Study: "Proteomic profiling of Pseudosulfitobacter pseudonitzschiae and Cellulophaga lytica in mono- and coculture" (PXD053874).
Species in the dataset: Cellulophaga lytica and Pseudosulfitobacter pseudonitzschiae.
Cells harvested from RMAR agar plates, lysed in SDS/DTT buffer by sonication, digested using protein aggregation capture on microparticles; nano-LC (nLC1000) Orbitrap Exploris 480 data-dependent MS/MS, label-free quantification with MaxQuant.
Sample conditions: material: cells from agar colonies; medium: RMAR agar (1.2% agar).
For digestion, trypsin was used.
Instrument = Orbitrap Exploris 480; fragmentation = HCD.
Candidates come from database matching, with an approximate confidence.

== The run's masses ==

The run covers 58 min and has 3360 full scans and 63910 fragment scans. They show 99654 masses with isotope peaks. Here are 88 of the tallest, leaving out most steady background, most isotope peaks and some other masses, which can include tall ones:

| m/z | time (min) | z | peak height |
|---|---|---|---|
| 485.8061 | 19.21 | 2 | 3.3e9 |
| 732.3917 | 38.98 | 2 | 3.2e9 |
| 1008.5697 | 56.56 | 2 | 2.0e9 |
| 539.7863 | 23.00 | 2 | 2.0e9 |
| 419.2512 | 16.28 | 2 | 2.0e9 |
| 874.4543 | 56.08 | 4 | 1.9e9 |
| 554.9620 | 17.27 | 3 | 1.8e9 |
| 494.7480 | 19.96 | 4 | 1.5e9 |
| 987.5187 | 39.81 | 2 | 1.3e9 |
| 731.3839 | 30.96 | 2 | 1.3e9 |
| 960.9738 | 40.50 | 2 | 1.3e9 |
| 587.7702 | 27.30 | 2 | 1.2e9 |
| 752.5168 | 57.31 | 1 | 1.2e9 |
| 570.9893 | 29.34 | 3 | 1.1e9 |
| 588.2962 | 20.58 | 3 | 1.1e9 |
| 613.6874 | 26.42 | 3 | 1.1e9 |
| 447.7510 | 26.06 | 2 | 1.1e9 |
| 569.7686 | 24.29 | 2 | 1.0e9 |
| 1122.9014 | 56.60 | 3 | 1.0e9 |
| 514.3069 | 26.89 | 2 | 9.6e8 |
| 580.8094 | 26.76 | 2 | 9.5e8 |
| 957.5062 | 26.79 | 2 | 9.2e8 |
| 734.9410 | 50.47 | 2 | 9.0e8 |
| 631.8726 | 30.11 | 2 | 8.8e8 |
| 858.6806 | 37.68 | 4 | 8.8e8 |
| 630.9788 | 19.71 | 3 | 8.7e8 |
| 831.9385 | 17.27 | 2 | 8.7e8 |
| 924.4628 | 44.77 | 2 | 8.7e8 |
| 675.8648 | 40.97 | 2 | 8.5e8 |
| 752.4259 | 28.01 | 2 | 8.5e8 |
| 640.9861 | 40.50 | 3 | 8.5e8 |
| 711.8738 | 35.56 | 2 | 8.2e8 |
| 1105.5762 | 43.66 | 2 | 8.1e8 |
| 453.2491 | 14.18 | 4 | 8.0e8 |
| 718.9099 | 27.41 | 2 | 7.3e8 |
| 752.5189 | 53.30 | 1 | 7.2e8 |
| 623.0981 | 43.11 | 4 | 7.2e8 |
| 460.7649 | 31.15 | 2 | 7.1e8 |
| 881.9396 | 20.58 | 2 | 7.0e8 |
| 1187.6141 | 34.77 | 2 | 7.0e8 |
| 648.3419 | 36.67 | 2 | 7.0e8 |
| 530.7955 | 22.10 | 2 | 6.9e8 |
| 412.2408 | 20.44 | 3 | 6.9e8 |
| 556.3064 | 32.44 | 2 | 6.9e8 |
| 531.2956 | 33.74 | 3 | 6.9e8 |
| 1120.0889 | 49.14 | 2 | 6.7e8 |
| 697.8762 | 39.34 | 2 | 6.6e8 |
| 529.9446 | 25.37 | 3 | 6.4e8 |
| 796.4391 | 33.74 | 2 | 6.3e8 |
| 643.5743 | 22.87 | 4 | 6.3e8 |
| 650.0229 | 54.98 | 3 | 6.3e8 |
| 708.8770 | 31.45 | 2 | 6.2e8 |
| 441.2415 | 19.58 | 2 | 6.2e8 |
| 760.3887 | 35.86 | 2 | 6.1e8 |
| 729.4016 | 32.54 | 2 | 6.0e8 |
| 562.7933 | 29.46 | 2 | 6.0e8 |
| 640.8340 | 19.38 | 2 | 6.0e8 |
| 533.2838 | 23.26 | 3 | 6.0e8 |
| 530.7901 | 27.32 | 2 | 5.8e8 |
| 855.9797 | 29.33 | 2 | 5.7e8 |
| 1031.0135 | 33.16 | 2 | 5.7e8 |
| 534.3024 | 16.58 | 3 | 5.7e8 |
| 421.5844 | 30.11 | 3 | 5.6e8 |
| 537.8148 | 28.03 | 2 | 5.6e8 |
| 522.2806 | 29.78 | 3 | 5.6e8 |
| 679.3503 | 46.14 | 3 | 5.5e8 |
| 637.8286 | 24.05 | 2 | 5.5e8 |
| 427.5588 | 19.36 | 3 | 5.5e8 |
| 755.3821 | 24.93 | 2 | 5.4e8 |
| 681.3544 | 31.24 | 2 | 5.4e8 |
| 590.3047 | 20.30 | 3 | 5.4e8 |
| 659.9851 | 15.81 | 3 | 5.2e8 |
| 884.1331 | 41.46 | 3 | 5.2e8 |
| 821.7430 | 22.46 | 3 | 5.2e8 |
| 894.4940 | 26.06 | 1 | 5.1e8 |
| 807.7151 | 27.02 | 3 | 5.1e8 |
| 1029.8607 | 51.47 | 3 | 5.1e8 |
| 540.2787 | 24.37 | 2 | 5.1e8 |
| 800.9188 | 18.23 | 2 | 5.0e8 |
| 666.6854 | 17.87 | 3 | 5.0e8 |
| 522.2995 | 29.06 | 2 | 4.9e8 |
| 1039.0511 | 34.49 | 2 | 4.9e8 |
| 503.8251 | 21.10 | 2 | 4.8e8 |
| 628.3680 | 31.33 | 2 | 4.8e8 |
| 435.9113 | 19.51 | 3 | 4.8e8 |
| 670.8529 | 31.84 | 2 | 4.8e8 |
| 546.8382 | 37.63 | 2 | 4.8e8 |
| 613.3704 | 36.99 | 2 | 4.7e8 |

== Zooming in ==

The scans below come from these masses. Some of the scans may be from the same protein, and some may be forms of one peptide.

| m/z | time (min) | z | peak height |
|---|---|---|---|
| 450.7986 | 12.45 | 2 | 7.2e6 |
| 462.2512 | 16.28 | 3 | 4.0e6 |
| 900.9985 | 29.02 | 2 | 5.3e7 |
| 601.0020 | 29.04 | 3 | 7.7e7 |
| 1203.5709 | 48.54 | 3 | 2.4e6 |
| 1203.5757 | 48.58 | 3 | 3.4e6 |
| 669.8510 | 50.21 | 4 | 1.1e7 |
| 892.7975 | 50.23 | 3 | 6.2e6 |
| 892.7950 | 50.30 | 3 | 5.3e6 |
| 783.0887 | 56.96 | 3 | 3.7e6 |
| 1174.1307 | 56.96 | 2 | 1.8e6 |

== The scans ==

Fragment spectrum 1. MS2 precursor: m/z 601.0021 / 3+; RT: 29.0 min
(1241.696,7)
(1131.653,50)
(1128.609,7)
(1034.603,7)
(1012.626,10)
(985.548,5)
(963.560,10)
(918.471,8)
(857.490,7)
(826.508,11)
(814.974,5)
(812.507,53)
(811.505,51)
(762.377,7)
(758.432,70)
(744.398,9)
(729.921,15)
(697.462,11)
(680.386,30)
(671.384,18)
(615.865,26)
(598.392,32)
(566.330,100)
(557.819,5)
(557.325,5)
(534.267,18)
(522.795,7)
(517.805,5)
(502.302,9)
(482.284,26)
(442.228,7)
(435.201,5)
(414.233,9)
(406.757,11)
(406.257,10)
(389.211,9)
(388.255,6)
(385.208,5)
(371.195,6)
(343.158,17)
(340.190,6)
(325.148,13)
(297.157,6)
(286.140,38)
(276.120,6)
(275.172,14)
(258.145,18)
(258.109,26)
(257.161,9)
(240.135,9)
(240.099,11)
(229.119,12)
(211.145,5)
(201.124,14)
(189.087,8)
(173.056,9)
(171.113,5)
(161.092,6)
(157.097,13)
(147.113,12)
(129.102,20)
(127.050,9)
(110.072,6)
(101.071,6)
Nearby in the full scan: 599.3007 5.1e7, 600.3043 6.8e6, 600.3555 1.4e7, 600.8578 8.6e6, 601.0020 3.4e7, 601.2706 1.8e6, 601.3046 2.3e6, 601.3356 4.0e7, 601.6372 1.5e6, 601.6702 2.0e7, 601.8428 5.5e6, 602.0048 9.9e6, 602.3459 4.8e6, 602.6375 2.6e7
Labelled peaks: y10 2+ 566.330 | y14 2+ 758.432 | y10 1131.653 | b3 286.140 | y5 598.392 | y12 2+ 680.386 | y11 2+ 615.865 | y8 2+ 482.284 | y1-H2O 129.102 | y12-H2O 2+ 671.384 | a3 258.145 | internal PAHEV 534.267 | b4 343.158 | y13 2+ 729.921 | y2 275.172 | internal DL-CO 201.124 | internal GV 157.097 | b4-H2O 325.148 | y1 147.113 | internal DL 229.119 | y6 697.462 | y7 826.508 | y8 963.560 | y2-H2O 257.161 | b2 173.056 | a5 414.233 | b5 442.228 | y9 1034.603 | y3 388.255 | imm(H) 110.072 | imm(Q) 101.071 | internal PAHE 435.201 | internal PL 211.145 | y15 2+ 814.974 | internal DLGV 385.208 | internal LG 171.113 | y9 2+ 517.805 | y10-NH3 2+ 557.819 | y10-H2O 2+ 557.325
Sequence: GDLGVEVPAHEVPLIQK
Posterior probability: 99%
Close rivals: none

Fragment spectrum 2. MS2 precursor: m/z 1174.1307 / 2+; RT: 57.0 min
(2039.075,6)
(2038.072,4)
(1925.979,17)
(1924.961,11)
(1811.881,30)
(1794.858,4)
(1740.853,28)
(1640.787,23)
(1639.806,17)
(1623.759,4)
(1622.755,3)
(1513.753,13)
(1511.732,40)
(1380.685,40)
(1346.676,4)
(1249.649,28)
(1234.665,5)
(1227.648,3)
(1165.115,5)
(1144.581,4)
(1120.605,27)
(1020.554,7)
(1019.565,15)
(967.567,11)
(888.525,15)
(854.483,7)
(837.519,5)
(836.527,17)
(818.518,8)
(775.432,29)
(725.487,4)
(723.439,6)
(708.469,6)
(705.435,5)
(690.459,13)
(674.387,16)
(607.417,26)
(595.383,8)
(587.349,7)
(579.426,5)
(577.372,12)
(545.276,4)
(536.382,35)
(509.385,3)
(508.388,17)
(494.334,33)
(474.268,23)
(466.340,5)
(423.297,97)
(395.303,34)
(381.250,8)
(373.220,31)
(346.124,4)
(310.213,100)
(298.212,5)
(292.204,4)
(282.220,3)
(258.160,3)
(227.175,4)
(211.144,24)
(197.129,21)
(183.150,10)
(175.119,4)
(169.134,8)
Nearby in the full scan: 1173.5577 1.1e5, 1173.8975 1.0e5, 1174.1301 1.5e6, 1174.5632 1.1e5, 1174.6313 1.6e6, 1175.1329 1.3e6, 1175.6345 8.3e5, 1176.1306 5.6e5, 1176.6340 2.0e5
Labelled peaks: b3 310.213 | b4 423.297 | y12 1380.685 | y13 1511.732 | b5 536.382 | a4 395.303 | internal PVIIA 494.334 | y3 373.220 | y16 1811.881 | y7 775.432 | y15 1740.853 | y11 1249.649 | y10 1120.605 | b6 607.417 | b2 211.144 | y4 474.268 | internal PV 197.129 | y14 1639.806 | a5 508.388 | b8 836.527 | y17 M+1 1925.979 | y6 674.387 | y8 888.525 | y9 1019.565 | b7-H2O 690.459 | y17 1924.961 | b9 967.567 | a2 183.150 | internal PVIIAT 595.383 | b8-H2O 818.518 | internal PV-CO 169.134 | y5 587.349 | b7 708.469 | prec-H2O 2+ 1165.115 | a6 579.426 | internal IIA 298.212 | y14-NH3 M+1 1623.759 | y16-NH3 1794.858 | internal II 227.175 | b3-H2O 292.204 | y1 175.119 | y2-H2O 258.160 | y14-NH3 1622.755 | b11 1227.648 | a3 282.220
Sequence: IPVIIATQMMETMITSLTPTR
Posterior probability: 99%
Close rivals: none

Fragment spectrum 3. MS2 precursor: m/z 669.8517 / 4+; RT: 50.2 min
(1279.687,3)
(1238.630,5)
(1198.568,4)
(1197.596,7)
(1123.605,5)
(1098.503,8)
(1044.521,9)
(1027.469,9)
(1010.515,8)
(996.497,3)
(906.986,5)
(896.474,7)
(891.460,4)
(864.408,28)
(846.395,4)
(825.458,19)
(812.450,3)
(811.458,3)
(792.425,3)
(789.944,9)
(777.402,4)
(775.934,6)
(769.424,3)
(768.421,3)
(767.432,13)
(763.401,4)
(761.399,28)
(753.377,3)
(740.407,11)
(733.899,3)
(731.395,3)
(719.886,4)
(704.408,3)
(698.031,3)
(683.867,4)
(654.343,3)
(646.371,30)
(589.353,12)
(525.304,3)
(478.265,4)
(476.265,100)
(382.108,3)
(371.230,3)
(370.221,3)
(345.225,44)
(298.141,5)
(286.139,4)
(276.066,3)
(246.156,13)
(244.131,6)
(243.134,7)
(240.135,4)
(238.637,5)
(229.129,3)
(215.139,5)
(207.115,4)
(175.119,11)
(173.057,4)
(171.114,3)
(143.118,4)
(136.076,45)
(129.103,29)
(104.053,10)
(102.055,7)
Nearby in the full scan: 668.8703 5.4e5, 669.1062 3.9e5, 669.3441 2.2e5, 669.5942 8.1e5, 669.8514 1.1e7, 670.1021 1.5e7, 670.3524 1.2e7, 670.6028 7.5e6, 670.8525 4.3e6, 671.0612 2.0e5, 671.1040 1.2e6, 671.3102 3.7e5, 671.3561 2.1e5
Labelled peaks: y4 476.265 | imm(Y) 136.076 | y3 345.225 | y6 646.371 | y7 761.399 | y8 864.408 | b15 2+ 825.458 | y2 246.156 | b7 767.432 | y5 589.353 | b13 2+ 740.407 | y1 175.119 | imm(M) 104.053 | b14 2+ 789.944 | y9 1027.469 | b19 2+ 1044.521 | y10 1098.503 | b9 1010.515 | b8 896.474 | b2 243.134 | imm(E) 102.055 | internal DK 244.131 | b10 1123.605 | b11 1238.630 | y4 2+ 238.637 | a2 215.139 | internal PEA 298.141 | b16 2+ 906.986 | internal AV-CO 143.118 | y8-H2O 846.395 | y13 2+ 719.886 | internal DGL 286.139 | internal DG 173.057 | b12 2+ 683.867 | y14 2+ 777.402 | internal YCD 382.108 | b13-H2O 2+ 731.395 | internal CDG 276.066 | b3 371.230 | y2-NH3 229.129 | y18-NH3 2+ 996.497 | internal AV 171.114
Sequence: IEKPEAVENIDKIVAYCDGLMVAR
Posterior probability: 90%
Close rivals: none

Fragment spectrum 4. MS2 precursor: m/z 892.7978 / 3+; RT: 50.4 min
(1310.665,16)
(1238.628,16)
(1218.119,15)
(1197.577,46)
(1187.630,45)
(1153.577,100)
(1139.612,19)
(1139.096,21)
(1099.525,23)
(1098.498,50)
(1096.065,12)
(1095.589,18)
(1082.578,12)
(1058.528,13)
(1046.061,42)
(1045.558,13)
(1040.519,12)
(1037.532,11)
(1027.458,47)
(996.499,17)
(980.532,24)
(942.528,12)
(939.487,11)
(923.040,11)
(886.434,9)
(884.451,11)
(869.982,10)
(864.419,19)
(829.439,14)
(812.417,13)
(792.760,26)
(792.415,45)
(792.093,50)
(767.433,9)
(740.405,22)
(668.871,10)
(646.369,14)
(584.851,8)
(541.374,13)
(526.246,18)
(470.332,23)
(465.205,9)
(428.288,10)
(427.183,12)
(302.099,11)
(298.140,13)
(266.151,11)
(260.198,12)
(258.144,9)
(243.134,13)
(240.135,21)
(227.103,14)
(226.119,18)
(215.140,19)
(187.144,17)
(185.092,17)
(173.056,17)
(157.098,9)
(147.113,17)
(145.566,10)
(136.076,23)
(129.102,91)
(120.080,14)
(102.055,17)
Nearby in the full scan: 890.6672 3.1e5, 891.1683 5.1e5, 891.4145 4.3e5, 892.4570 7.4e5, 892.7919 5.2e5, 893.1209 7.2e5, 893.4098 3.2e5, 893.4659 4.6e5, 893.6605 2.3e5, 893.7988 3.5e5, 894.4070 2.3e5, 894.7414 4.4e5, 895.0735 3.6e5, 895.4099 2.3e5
Same neutral mass as scan 3, at another charge and at about the same time. Recurring here: that scan's b2, b7, b11, b13 2+, y6, y8, y9 and y10.
Labelled peaks: y21 2+ 1153.577 | y10 1098.498 | y9 1027.458 | y11 1197.577 | imm(Y) 136.076 | b13 2+ 740.405 | y8 864.419 | a2 215.140 | y18-NH3 2+ 996.499 | imm(E) 102.055 | y12 1310.665 | b11 1238.628 | y6 646.369 | internal PEA 298.140 | b2 243.134 | y20-H2O 2+ 1096.065 | y19 2+ 1040.519 | b7 767.433
Sequence: IEKPEAVENIDKIVAYCDGLMVAR
Posterior probability: 90%
Close rivals: none

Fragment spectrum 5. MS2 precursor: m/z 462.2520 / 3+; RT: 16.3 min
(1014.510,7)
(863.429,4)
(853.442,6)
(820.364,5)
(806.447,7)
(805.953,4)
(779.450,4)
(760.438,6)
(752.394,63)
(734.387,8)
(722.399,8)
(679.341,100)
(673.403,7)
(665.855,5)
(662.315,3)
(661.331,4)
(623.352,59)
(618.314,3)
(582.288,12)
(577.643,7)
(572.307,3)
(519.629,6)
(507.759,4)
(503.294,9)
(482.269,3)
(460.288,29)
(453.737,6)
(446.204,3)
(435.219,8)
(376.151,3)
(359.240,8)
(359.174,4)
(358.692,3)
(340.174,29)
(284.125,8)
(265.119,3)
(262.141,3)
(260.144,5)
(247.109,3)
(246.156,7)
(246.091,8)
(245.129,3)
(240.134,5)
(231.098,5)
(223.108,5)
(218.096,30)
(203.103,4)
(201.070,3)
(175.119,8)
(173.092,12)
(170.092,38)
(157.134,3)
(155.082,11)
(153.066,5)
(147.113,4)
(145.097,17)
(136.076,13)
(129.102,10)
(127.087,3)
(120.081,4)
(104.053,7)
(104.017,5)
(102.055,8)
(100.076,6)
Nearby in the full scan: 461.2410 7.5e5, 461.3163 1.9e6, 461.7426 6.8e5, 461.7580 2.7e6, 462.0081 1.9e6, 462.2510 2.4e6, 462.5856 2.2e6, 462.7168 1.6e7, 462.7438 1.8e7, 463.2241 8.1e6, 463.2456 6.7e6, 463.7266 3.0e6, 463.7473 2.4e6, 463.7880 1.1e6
Labelled peaks: y1-H2O 129.102 | imm(E) 102.055 | y9 1014.510 | y1 147.113 | y9 2+ 507.759 | y2 262.141 | y5 618.314
Sequence: IEKPEAVENIDK
Posterior probability: 90%
Close rivals: none
Probable second peptide in the scan: ATEYTLAR, charge 2, m/z 462.74; its peaks: b2 173.092 | y1 175.119 | y2 246.156 | y3 359.240 | y4 460.288 | y5 623.352 | y6 752.394 | y7 853.442

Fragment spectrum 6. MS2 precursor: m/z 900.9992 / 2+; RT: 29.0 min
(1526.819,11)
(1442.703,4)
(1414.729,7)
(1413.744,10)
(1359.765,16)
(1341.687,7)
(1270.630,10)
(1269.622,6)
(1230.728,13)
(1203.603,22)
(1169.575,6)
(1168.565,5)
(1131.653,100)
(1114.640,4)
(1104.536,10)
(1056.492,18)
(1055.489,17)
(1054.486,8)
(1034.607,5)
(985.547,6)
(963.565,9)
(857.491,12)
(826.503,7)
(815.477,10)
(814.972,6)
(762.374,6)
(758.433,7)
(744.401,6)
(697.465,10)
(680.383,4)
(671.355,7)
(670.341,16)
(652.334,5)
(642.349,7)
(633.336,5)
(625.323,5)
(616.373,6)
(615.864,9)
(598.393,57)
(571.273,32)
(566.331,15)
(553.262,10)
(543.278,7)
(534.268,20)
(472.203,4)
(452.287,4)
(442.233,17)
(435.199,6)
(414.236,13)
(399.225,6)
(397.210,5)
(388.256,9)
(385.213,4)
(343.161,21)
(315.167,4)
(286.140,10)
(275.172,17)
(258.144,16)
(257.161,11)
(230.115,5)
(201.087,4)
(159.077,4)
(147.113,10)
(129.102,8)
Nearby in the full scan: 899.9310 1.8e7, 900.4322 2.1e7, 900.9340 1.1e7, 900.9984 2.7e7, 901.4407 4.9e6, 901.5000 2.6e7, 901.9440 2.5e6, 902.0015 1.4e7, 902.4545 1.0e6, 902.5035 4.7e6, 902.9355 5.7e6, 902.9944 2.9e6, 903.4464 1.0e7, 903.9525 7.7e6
The same neutral mass as scan 1, at another charge and at about the same time. Shared peaks include that scan's y8, y9, y10, y10 2+, y11 2+, y12 2+, y14 2+ and y15 2+.
Labelled peaks: y10 1131.653 | y5 598.393 | b6 571.273 | b12 1203.603 | b4 343.161 | internal PAHEV 534.268 | b5 442.233 | y2 275.172 | b7 670.341 | y12 1359.765 | a3 258.144 | y10 2+ 566.331 | y11 1230.728 | a5 414.236 | b15 1526.819 | y2-H2O 257.161 | y15 2+ M+1 815.477 | b6-H2O 553.262 | b3 286.140 | y1 147.113 | y6 697.465 | b11 1104.536 | b14 1413.744 | y11 2+ 615.864 | y3 388.256 | y8 963.565 | y1-H2O 129.102 | a7 642.349 | y7 826.503 | a6 543.278 | y14 2+ 758.433 | y15 2+ 814.972 | internal LGVE 399.225 | internal PAHE 435.199 | internal EVPA 397.210 | b7-H2O 652.334 | y9 1034.607 | y12 2+ 680.383 | internal PLIQ 452.287 | a4 315.167
Sequence: GDLGVEVPAHEVPLIQK
Posterior probability: 99%
Close rivals: none

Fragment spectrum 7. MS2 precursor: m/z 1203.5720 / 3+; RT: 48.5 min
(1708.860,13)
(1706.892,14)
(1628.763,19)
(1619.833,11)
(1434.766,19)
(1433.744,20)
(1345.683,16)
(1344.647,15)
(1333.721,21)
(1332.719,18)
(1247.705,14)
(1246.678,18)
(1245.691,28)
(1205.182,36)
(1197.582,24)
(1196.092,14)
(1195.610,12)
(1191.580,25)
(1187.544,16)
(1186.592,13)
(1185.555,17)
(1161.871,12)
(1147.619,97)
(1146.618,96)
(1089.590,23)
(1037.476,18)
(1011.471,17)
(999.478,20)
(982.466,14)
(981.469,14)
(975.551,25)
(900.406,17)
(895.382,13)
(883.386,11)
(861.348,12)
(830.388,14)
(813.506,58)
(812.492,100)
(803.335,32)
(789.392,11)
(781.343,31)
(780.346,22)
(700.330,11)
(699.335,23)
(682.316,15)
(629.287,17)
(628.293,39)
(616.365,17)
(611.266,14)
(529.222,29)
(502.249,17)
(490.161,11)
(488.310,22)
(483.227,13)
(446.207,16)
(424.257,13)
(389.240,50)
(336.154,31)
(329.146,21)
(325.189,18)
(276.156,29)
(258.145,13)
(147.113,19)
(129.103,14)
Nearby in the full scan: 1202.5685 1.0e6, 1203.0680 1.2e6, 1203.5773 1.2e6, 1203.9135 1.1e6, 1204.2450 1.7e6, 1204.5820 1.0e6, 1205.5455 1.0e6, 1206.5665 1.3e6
Labelled peaks: y7 812.492 | y10 M+1 1147.619 | y10 1146.618 | y3 389.240 | b6 628.293 | b5 529.222 | y2 276.156 | y11 1245.691 | y8 975.551 | prec-H2O 3+ 1197.582 | y9 1089.590 | b7 699.335 | y4 488.310 | y12 M+1 1333.721 | internal VND 329.146 | b10 999.478 | y1 147.113 | internal PVQ 325.189 | y12 1332.719 | b9 900.406 | y5 616.365 | b7-NH3 682.316 | b6-NH3 611.266 | b10-H2O M+1 982.466 | b10-H2O 981.469 | y1-H2O 129.103 | y2-H2O 258.145 | internal PVQV 424.257 | b9-NH3 883.386 | y15 1619.833
Sequence: AEVNDVANSVMDGADAVMLSGETSVGNYPVQVIEK
Posterior probability: 90%
Close rivals: none

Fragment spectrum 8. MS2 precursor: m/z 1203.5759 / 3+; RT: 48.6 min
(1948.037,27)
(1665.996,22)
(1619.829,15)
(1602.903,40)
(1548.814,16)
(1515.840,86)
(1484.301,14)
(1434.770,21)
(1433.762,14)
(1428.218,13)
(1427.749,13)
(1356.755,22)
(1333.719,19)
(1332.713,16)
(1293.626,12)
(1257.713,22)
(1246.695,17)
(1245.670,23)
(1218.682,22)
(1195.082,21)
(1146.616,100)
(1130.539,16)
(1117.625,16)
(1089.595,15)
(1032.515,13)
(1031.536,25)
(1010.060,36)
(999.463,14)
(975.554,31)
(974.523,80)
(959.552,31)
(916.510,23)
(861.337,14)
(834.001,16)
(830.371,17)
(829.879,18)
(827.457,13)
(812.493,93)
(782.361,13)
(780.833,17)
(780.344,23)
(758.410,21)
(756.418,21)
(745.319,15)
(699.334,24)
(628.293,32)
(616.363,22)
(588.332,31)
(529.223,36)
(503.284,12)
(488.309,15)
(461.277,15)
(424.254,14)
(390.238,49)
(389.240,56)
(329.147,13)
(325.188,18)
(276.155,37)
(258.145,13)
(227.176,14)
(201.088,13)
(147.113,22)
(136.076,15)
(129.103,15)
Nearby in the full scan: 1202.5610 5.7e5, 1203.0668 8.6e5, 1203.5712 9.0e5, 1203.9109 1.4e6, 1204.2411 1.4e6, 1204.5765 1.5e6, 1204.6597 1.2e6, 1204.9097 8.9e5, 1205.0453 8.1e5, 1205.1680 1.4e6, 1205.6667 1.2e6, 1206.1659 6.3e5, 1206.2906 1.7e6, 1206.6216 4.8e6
Same precursor as scan 7 and at about the same time. Recurring here: scan 7's y5, y7, y8, y9, y10, y11, y12 and y15.
Labelled peaks: y10 1146.616 | y7 812.493 | y3 389.240 | y2 276.155 | b5 529.223 | b6 628.293 | y8 975.554 | b7 699.334 | y11 1245.670 | y5 616.363 | y1 147.113 | y13 M+1 1434.770 | y12 M+1 1333.719 | internal PVQ 325.188 | y12 1332.713 | y15 1619.829 | y9 1089.595 | imm(Y) 136.076 | y1-H2O 129.103 | y4 488.309 | internal PVQV 424.254 | b10 999.463 | y13 1433.762 | y2-H2O 258.145 | internal VND 329.147 | b2 201.088
Sequence: AEVNDVANSVMDGADAVMLSGETSVGNYPVQVIEK
Posterior probability: 99%
Close rivals: none

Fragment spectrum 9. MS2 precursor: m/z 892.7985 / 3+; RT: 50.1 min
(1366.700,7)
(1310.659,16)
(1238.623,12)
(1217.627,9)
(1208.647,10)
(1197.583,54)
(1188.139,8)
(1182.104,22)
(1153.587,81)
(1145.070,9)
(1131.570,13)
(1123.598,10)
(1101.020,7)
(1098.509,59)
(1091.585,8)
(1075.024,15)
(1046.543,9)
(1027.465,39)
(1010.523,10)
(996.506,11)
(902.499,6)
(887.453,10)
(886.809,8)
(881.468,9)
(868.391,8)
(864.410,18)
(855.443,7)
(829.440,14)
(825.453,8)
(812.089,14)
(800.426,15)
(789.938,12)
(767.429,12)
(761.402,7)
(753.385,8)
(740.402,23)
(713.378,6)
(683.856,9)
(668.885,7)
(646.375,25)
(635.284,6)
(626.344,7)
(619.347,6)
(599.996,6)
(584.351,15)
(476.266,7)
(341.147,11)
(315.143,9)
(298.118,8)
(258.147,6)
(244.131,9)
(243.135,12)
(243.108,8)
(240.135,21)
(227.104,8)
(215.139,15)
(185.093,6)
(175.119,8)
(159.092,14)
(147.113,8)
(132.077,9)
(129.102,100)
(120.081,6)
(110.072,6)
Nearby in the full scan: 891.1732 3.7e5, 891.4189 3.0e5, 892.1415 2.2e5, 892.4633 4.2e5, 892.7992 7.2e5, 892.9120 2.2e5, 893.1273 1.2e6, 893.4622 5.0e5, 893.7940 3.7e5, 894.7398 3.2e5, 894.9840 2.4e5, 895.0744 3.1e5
Same precursor as scan 4 and at about the same time. Recurring here: that scan's b13 2+, y6, y8, y9, y10, y11, y12 and y21 2+.
Labelled peaks: y21 2+ 1153.587 | y10 1098.509 | y11 1197.583 | y9 1027.465 | y6 646.375 | b13 2+ 740.402 | internal EK-H2O 240.135 | y8 864.410 | y12 1310.659 | a2 215.139 | y22 3+ 812.089 | b11 1238.623 | b7 767.429 | b2 243.135 | b14 2+ 789.938 | y18-NH3 2+ 996.506 | b9 1010.523 | b10 1123.598 | y21-NH3 2+ 1145.070 | y22 2+ 1217.627 | internal DK 244.131 | b12 2+ 683.856 | b15 2+ 825.453 | internal PE 227.104 | y1 175.119 | prec-H2O 3+ 886.809 | b12 1366.700 | y7 761.402 | y4 476.266 | internal EK 258.147
Sequence: IEKPEAVENIDKIVAYCDGLMVAR
Posterior probability: 90%
Close rivals: none

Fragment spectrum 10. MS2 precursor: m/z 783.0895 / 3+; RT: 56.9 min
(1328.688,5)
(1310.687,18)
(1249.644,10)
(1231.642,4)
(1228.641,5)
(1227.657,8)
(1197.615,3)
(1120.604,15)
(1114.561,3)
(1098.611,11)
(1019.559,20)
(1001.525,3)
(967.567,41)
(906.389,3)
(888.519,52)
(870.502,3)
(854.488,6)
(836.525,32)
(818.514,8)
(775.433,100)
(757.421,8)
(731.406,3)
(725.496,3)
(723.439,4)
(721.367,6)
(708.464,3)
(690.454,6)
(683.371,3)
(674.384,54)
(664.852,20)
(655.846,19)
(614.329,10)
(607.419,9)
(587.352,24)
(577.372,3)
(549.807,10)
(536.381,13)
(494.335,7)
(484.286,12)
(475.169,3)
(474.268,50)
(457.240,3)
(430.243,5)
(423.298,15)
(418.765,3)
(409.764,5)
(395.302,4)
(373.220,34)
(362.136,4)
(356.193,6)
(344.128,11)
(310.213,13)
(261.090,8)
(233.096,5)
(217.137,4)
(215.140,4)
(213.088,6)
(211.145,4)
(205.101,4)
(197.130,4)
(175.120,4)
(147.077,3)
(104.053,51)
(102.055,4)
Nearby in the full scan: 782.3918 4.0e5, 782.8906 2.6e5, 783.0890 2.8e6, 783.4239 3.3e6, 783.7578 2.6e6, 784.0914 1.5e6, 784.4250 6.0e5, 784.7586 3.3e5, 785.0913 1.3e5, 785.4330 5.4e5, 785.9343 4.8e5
Same neutral mass as scan 2, at another charge and at about the same time. Recurring here: scan 2's y4, y5, y6, y7, y8, y9, y10 and y11.
Labelled peaks: y7 775.433 | y6 674.384 | y8 888.519 | imm(M) 104.053 | y4 474.268 | b9 967.567 | y3 373.220 | b8 836.525 | y5 587.352 | y9 1019.559 | b12-H2O 1310.687 | b4 423.298 | y10 1120.604 | b3 310.213 | b5 536.381 | b10 1098.611 | internal MET-H2O 344.128 | y11 1249.644 | b6 607.419 | b8-H2O 818.514 | b11 1227.657 | internal ME 261.090 | y7-H2O 757.421 | internal PVIIA 494.335 | b7-H2O 690.454 | y3-NH3 356.193 | internal TM 233.096 | b12 1328.688 | internal MET 362.136 | imm(E) 102.055 | y1 175.120 | b2 211.145 | internal IT 215.140 | internal PV 197.130 | internal TM-CO 205.101 | y11-H2O 1231.642 | a4 395.302 | b7 708.464 | y8-H2O 870.502 | y4-NH3 457.240
Sequence: IPVIIATQMMETMITSLTPTR
Posterior probability: 95%
Close rivals: none

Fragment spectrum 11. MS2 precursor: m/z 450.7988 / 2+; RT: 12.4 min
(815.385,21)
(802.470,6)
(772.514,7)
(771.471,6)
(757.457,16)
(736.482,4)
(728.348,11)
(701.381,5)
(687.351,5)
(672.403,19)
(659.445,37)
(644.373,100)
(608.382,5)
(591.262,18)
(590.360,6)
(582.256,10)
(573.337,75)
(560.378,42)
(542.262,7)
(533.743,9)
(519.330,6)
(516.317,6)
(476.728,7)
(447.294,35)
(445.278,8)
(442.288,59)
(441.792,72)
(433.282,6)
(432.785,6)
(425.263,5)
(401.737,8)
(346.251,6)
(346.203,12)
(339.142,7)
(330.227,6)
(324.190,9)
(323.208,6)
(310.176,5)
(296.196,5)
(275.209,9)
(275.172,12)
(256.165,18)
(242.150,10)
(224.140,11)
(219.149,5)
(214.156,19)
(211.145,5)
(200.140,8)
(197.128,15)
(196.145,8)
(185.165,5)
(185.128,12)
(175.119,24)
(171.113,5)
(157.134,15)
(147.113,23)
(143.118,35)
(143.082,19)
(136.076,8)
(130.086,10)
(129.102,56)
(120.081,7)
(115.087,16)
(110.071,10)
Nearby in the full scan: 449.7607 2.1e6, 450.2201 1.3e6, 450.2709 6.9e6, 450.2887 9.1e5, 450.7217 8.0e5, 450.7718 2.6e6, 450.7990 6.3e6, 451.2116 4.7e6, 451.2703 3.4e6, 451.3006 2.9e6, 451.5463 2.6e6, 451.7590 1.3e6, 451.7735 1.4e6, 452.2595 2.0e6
Labelled peaks: prec-H2O 2+ 441.792 | prec-NH3 2+ 442.288 | y1-H2O 129.102 | y5 560.378 | y6 659.445 | y4 447.294 | y1 147.113 | a2 214.156 | b2-H2O 224.140 | b2 242.150 | y1-NH3 130.086 | b3-NH3 324.190 | y2 275.209 | y6 2+ 330.227 | y3 346.251 | b3-H2O 323.208 | b6-H2O 608.382 | b7-H2O 736.482
Sequence: QLVLTAKK
Posterior probability: 99%
Close rivals: none
Probable second peptide in the scan: AAIAGAVAGAK, charge 2, m/z 450.27; its peaks: b2 143.082 | b3 256.165 | y3 275.172 | y5 445.278 | y6 516.317 | y7 573.337 | y8 644.373 | y9 757.457

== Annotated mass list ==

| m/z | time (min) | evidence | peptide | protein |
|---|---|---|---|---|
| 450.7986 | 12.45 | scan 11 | QLVLTAKK | Pyruvate kinase (F0RGQ5) |
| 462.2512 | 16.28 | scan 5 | IEKPEAVENIDK | Pyruvate kinase (F0RGQ5) |
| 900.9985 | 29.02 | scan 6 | GDLGVEVPAHEVPLIQK | Pyruvate kinase (F0RGQ5) |
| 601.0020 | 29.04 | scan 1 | GDLGVEVPAHEVPLIQK | Pyruvate kinase (F0RGQ5) |
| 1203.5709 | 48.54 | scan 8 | AEVNDVANSVMDGADAVMLSGETSVGNYPVQVIEK | Pyruvate kinase (F0RGQ5) |
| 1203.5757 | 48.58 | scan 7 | AEVNDVANSVMDGADAVMLSGETSVGNYPVQVIEK | Pyruvate kinase (F0RGQ5) |
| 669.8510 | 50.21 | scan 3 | IEKPEAVENIDKIVAYCDGLMVAR | Pyruvate kinase (F0RGQ5) |
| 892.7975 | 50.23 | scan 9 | IEKPEAVENIDKIVAYCDGLMVAR | Pyruvate kinase (F0RGQ5) |
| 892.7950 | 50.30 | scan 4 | IEKPEAVENIDKIVAYCDGLMVAR | Pyruvate kinase (F0RGQ5) |
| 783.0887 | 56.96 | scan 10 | IPVIIATQMMETMITSLTPTR | Pyruvate kinase (F0RGQ5) |
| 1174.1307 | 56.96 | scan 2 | IPVIIATQMMETMITSLTPTR | Pyruvate kinase (F0RGQ5) |

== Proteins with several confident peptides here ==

- Scans 1, 2, 3, 4, 5, 6, 7, 8, 9, 10 and 11: 6 peptides of Pyruvate kinase (Celly_1256, F0RGQ5). These scans cover residues 223-271 and 274-329 of its 482 residues.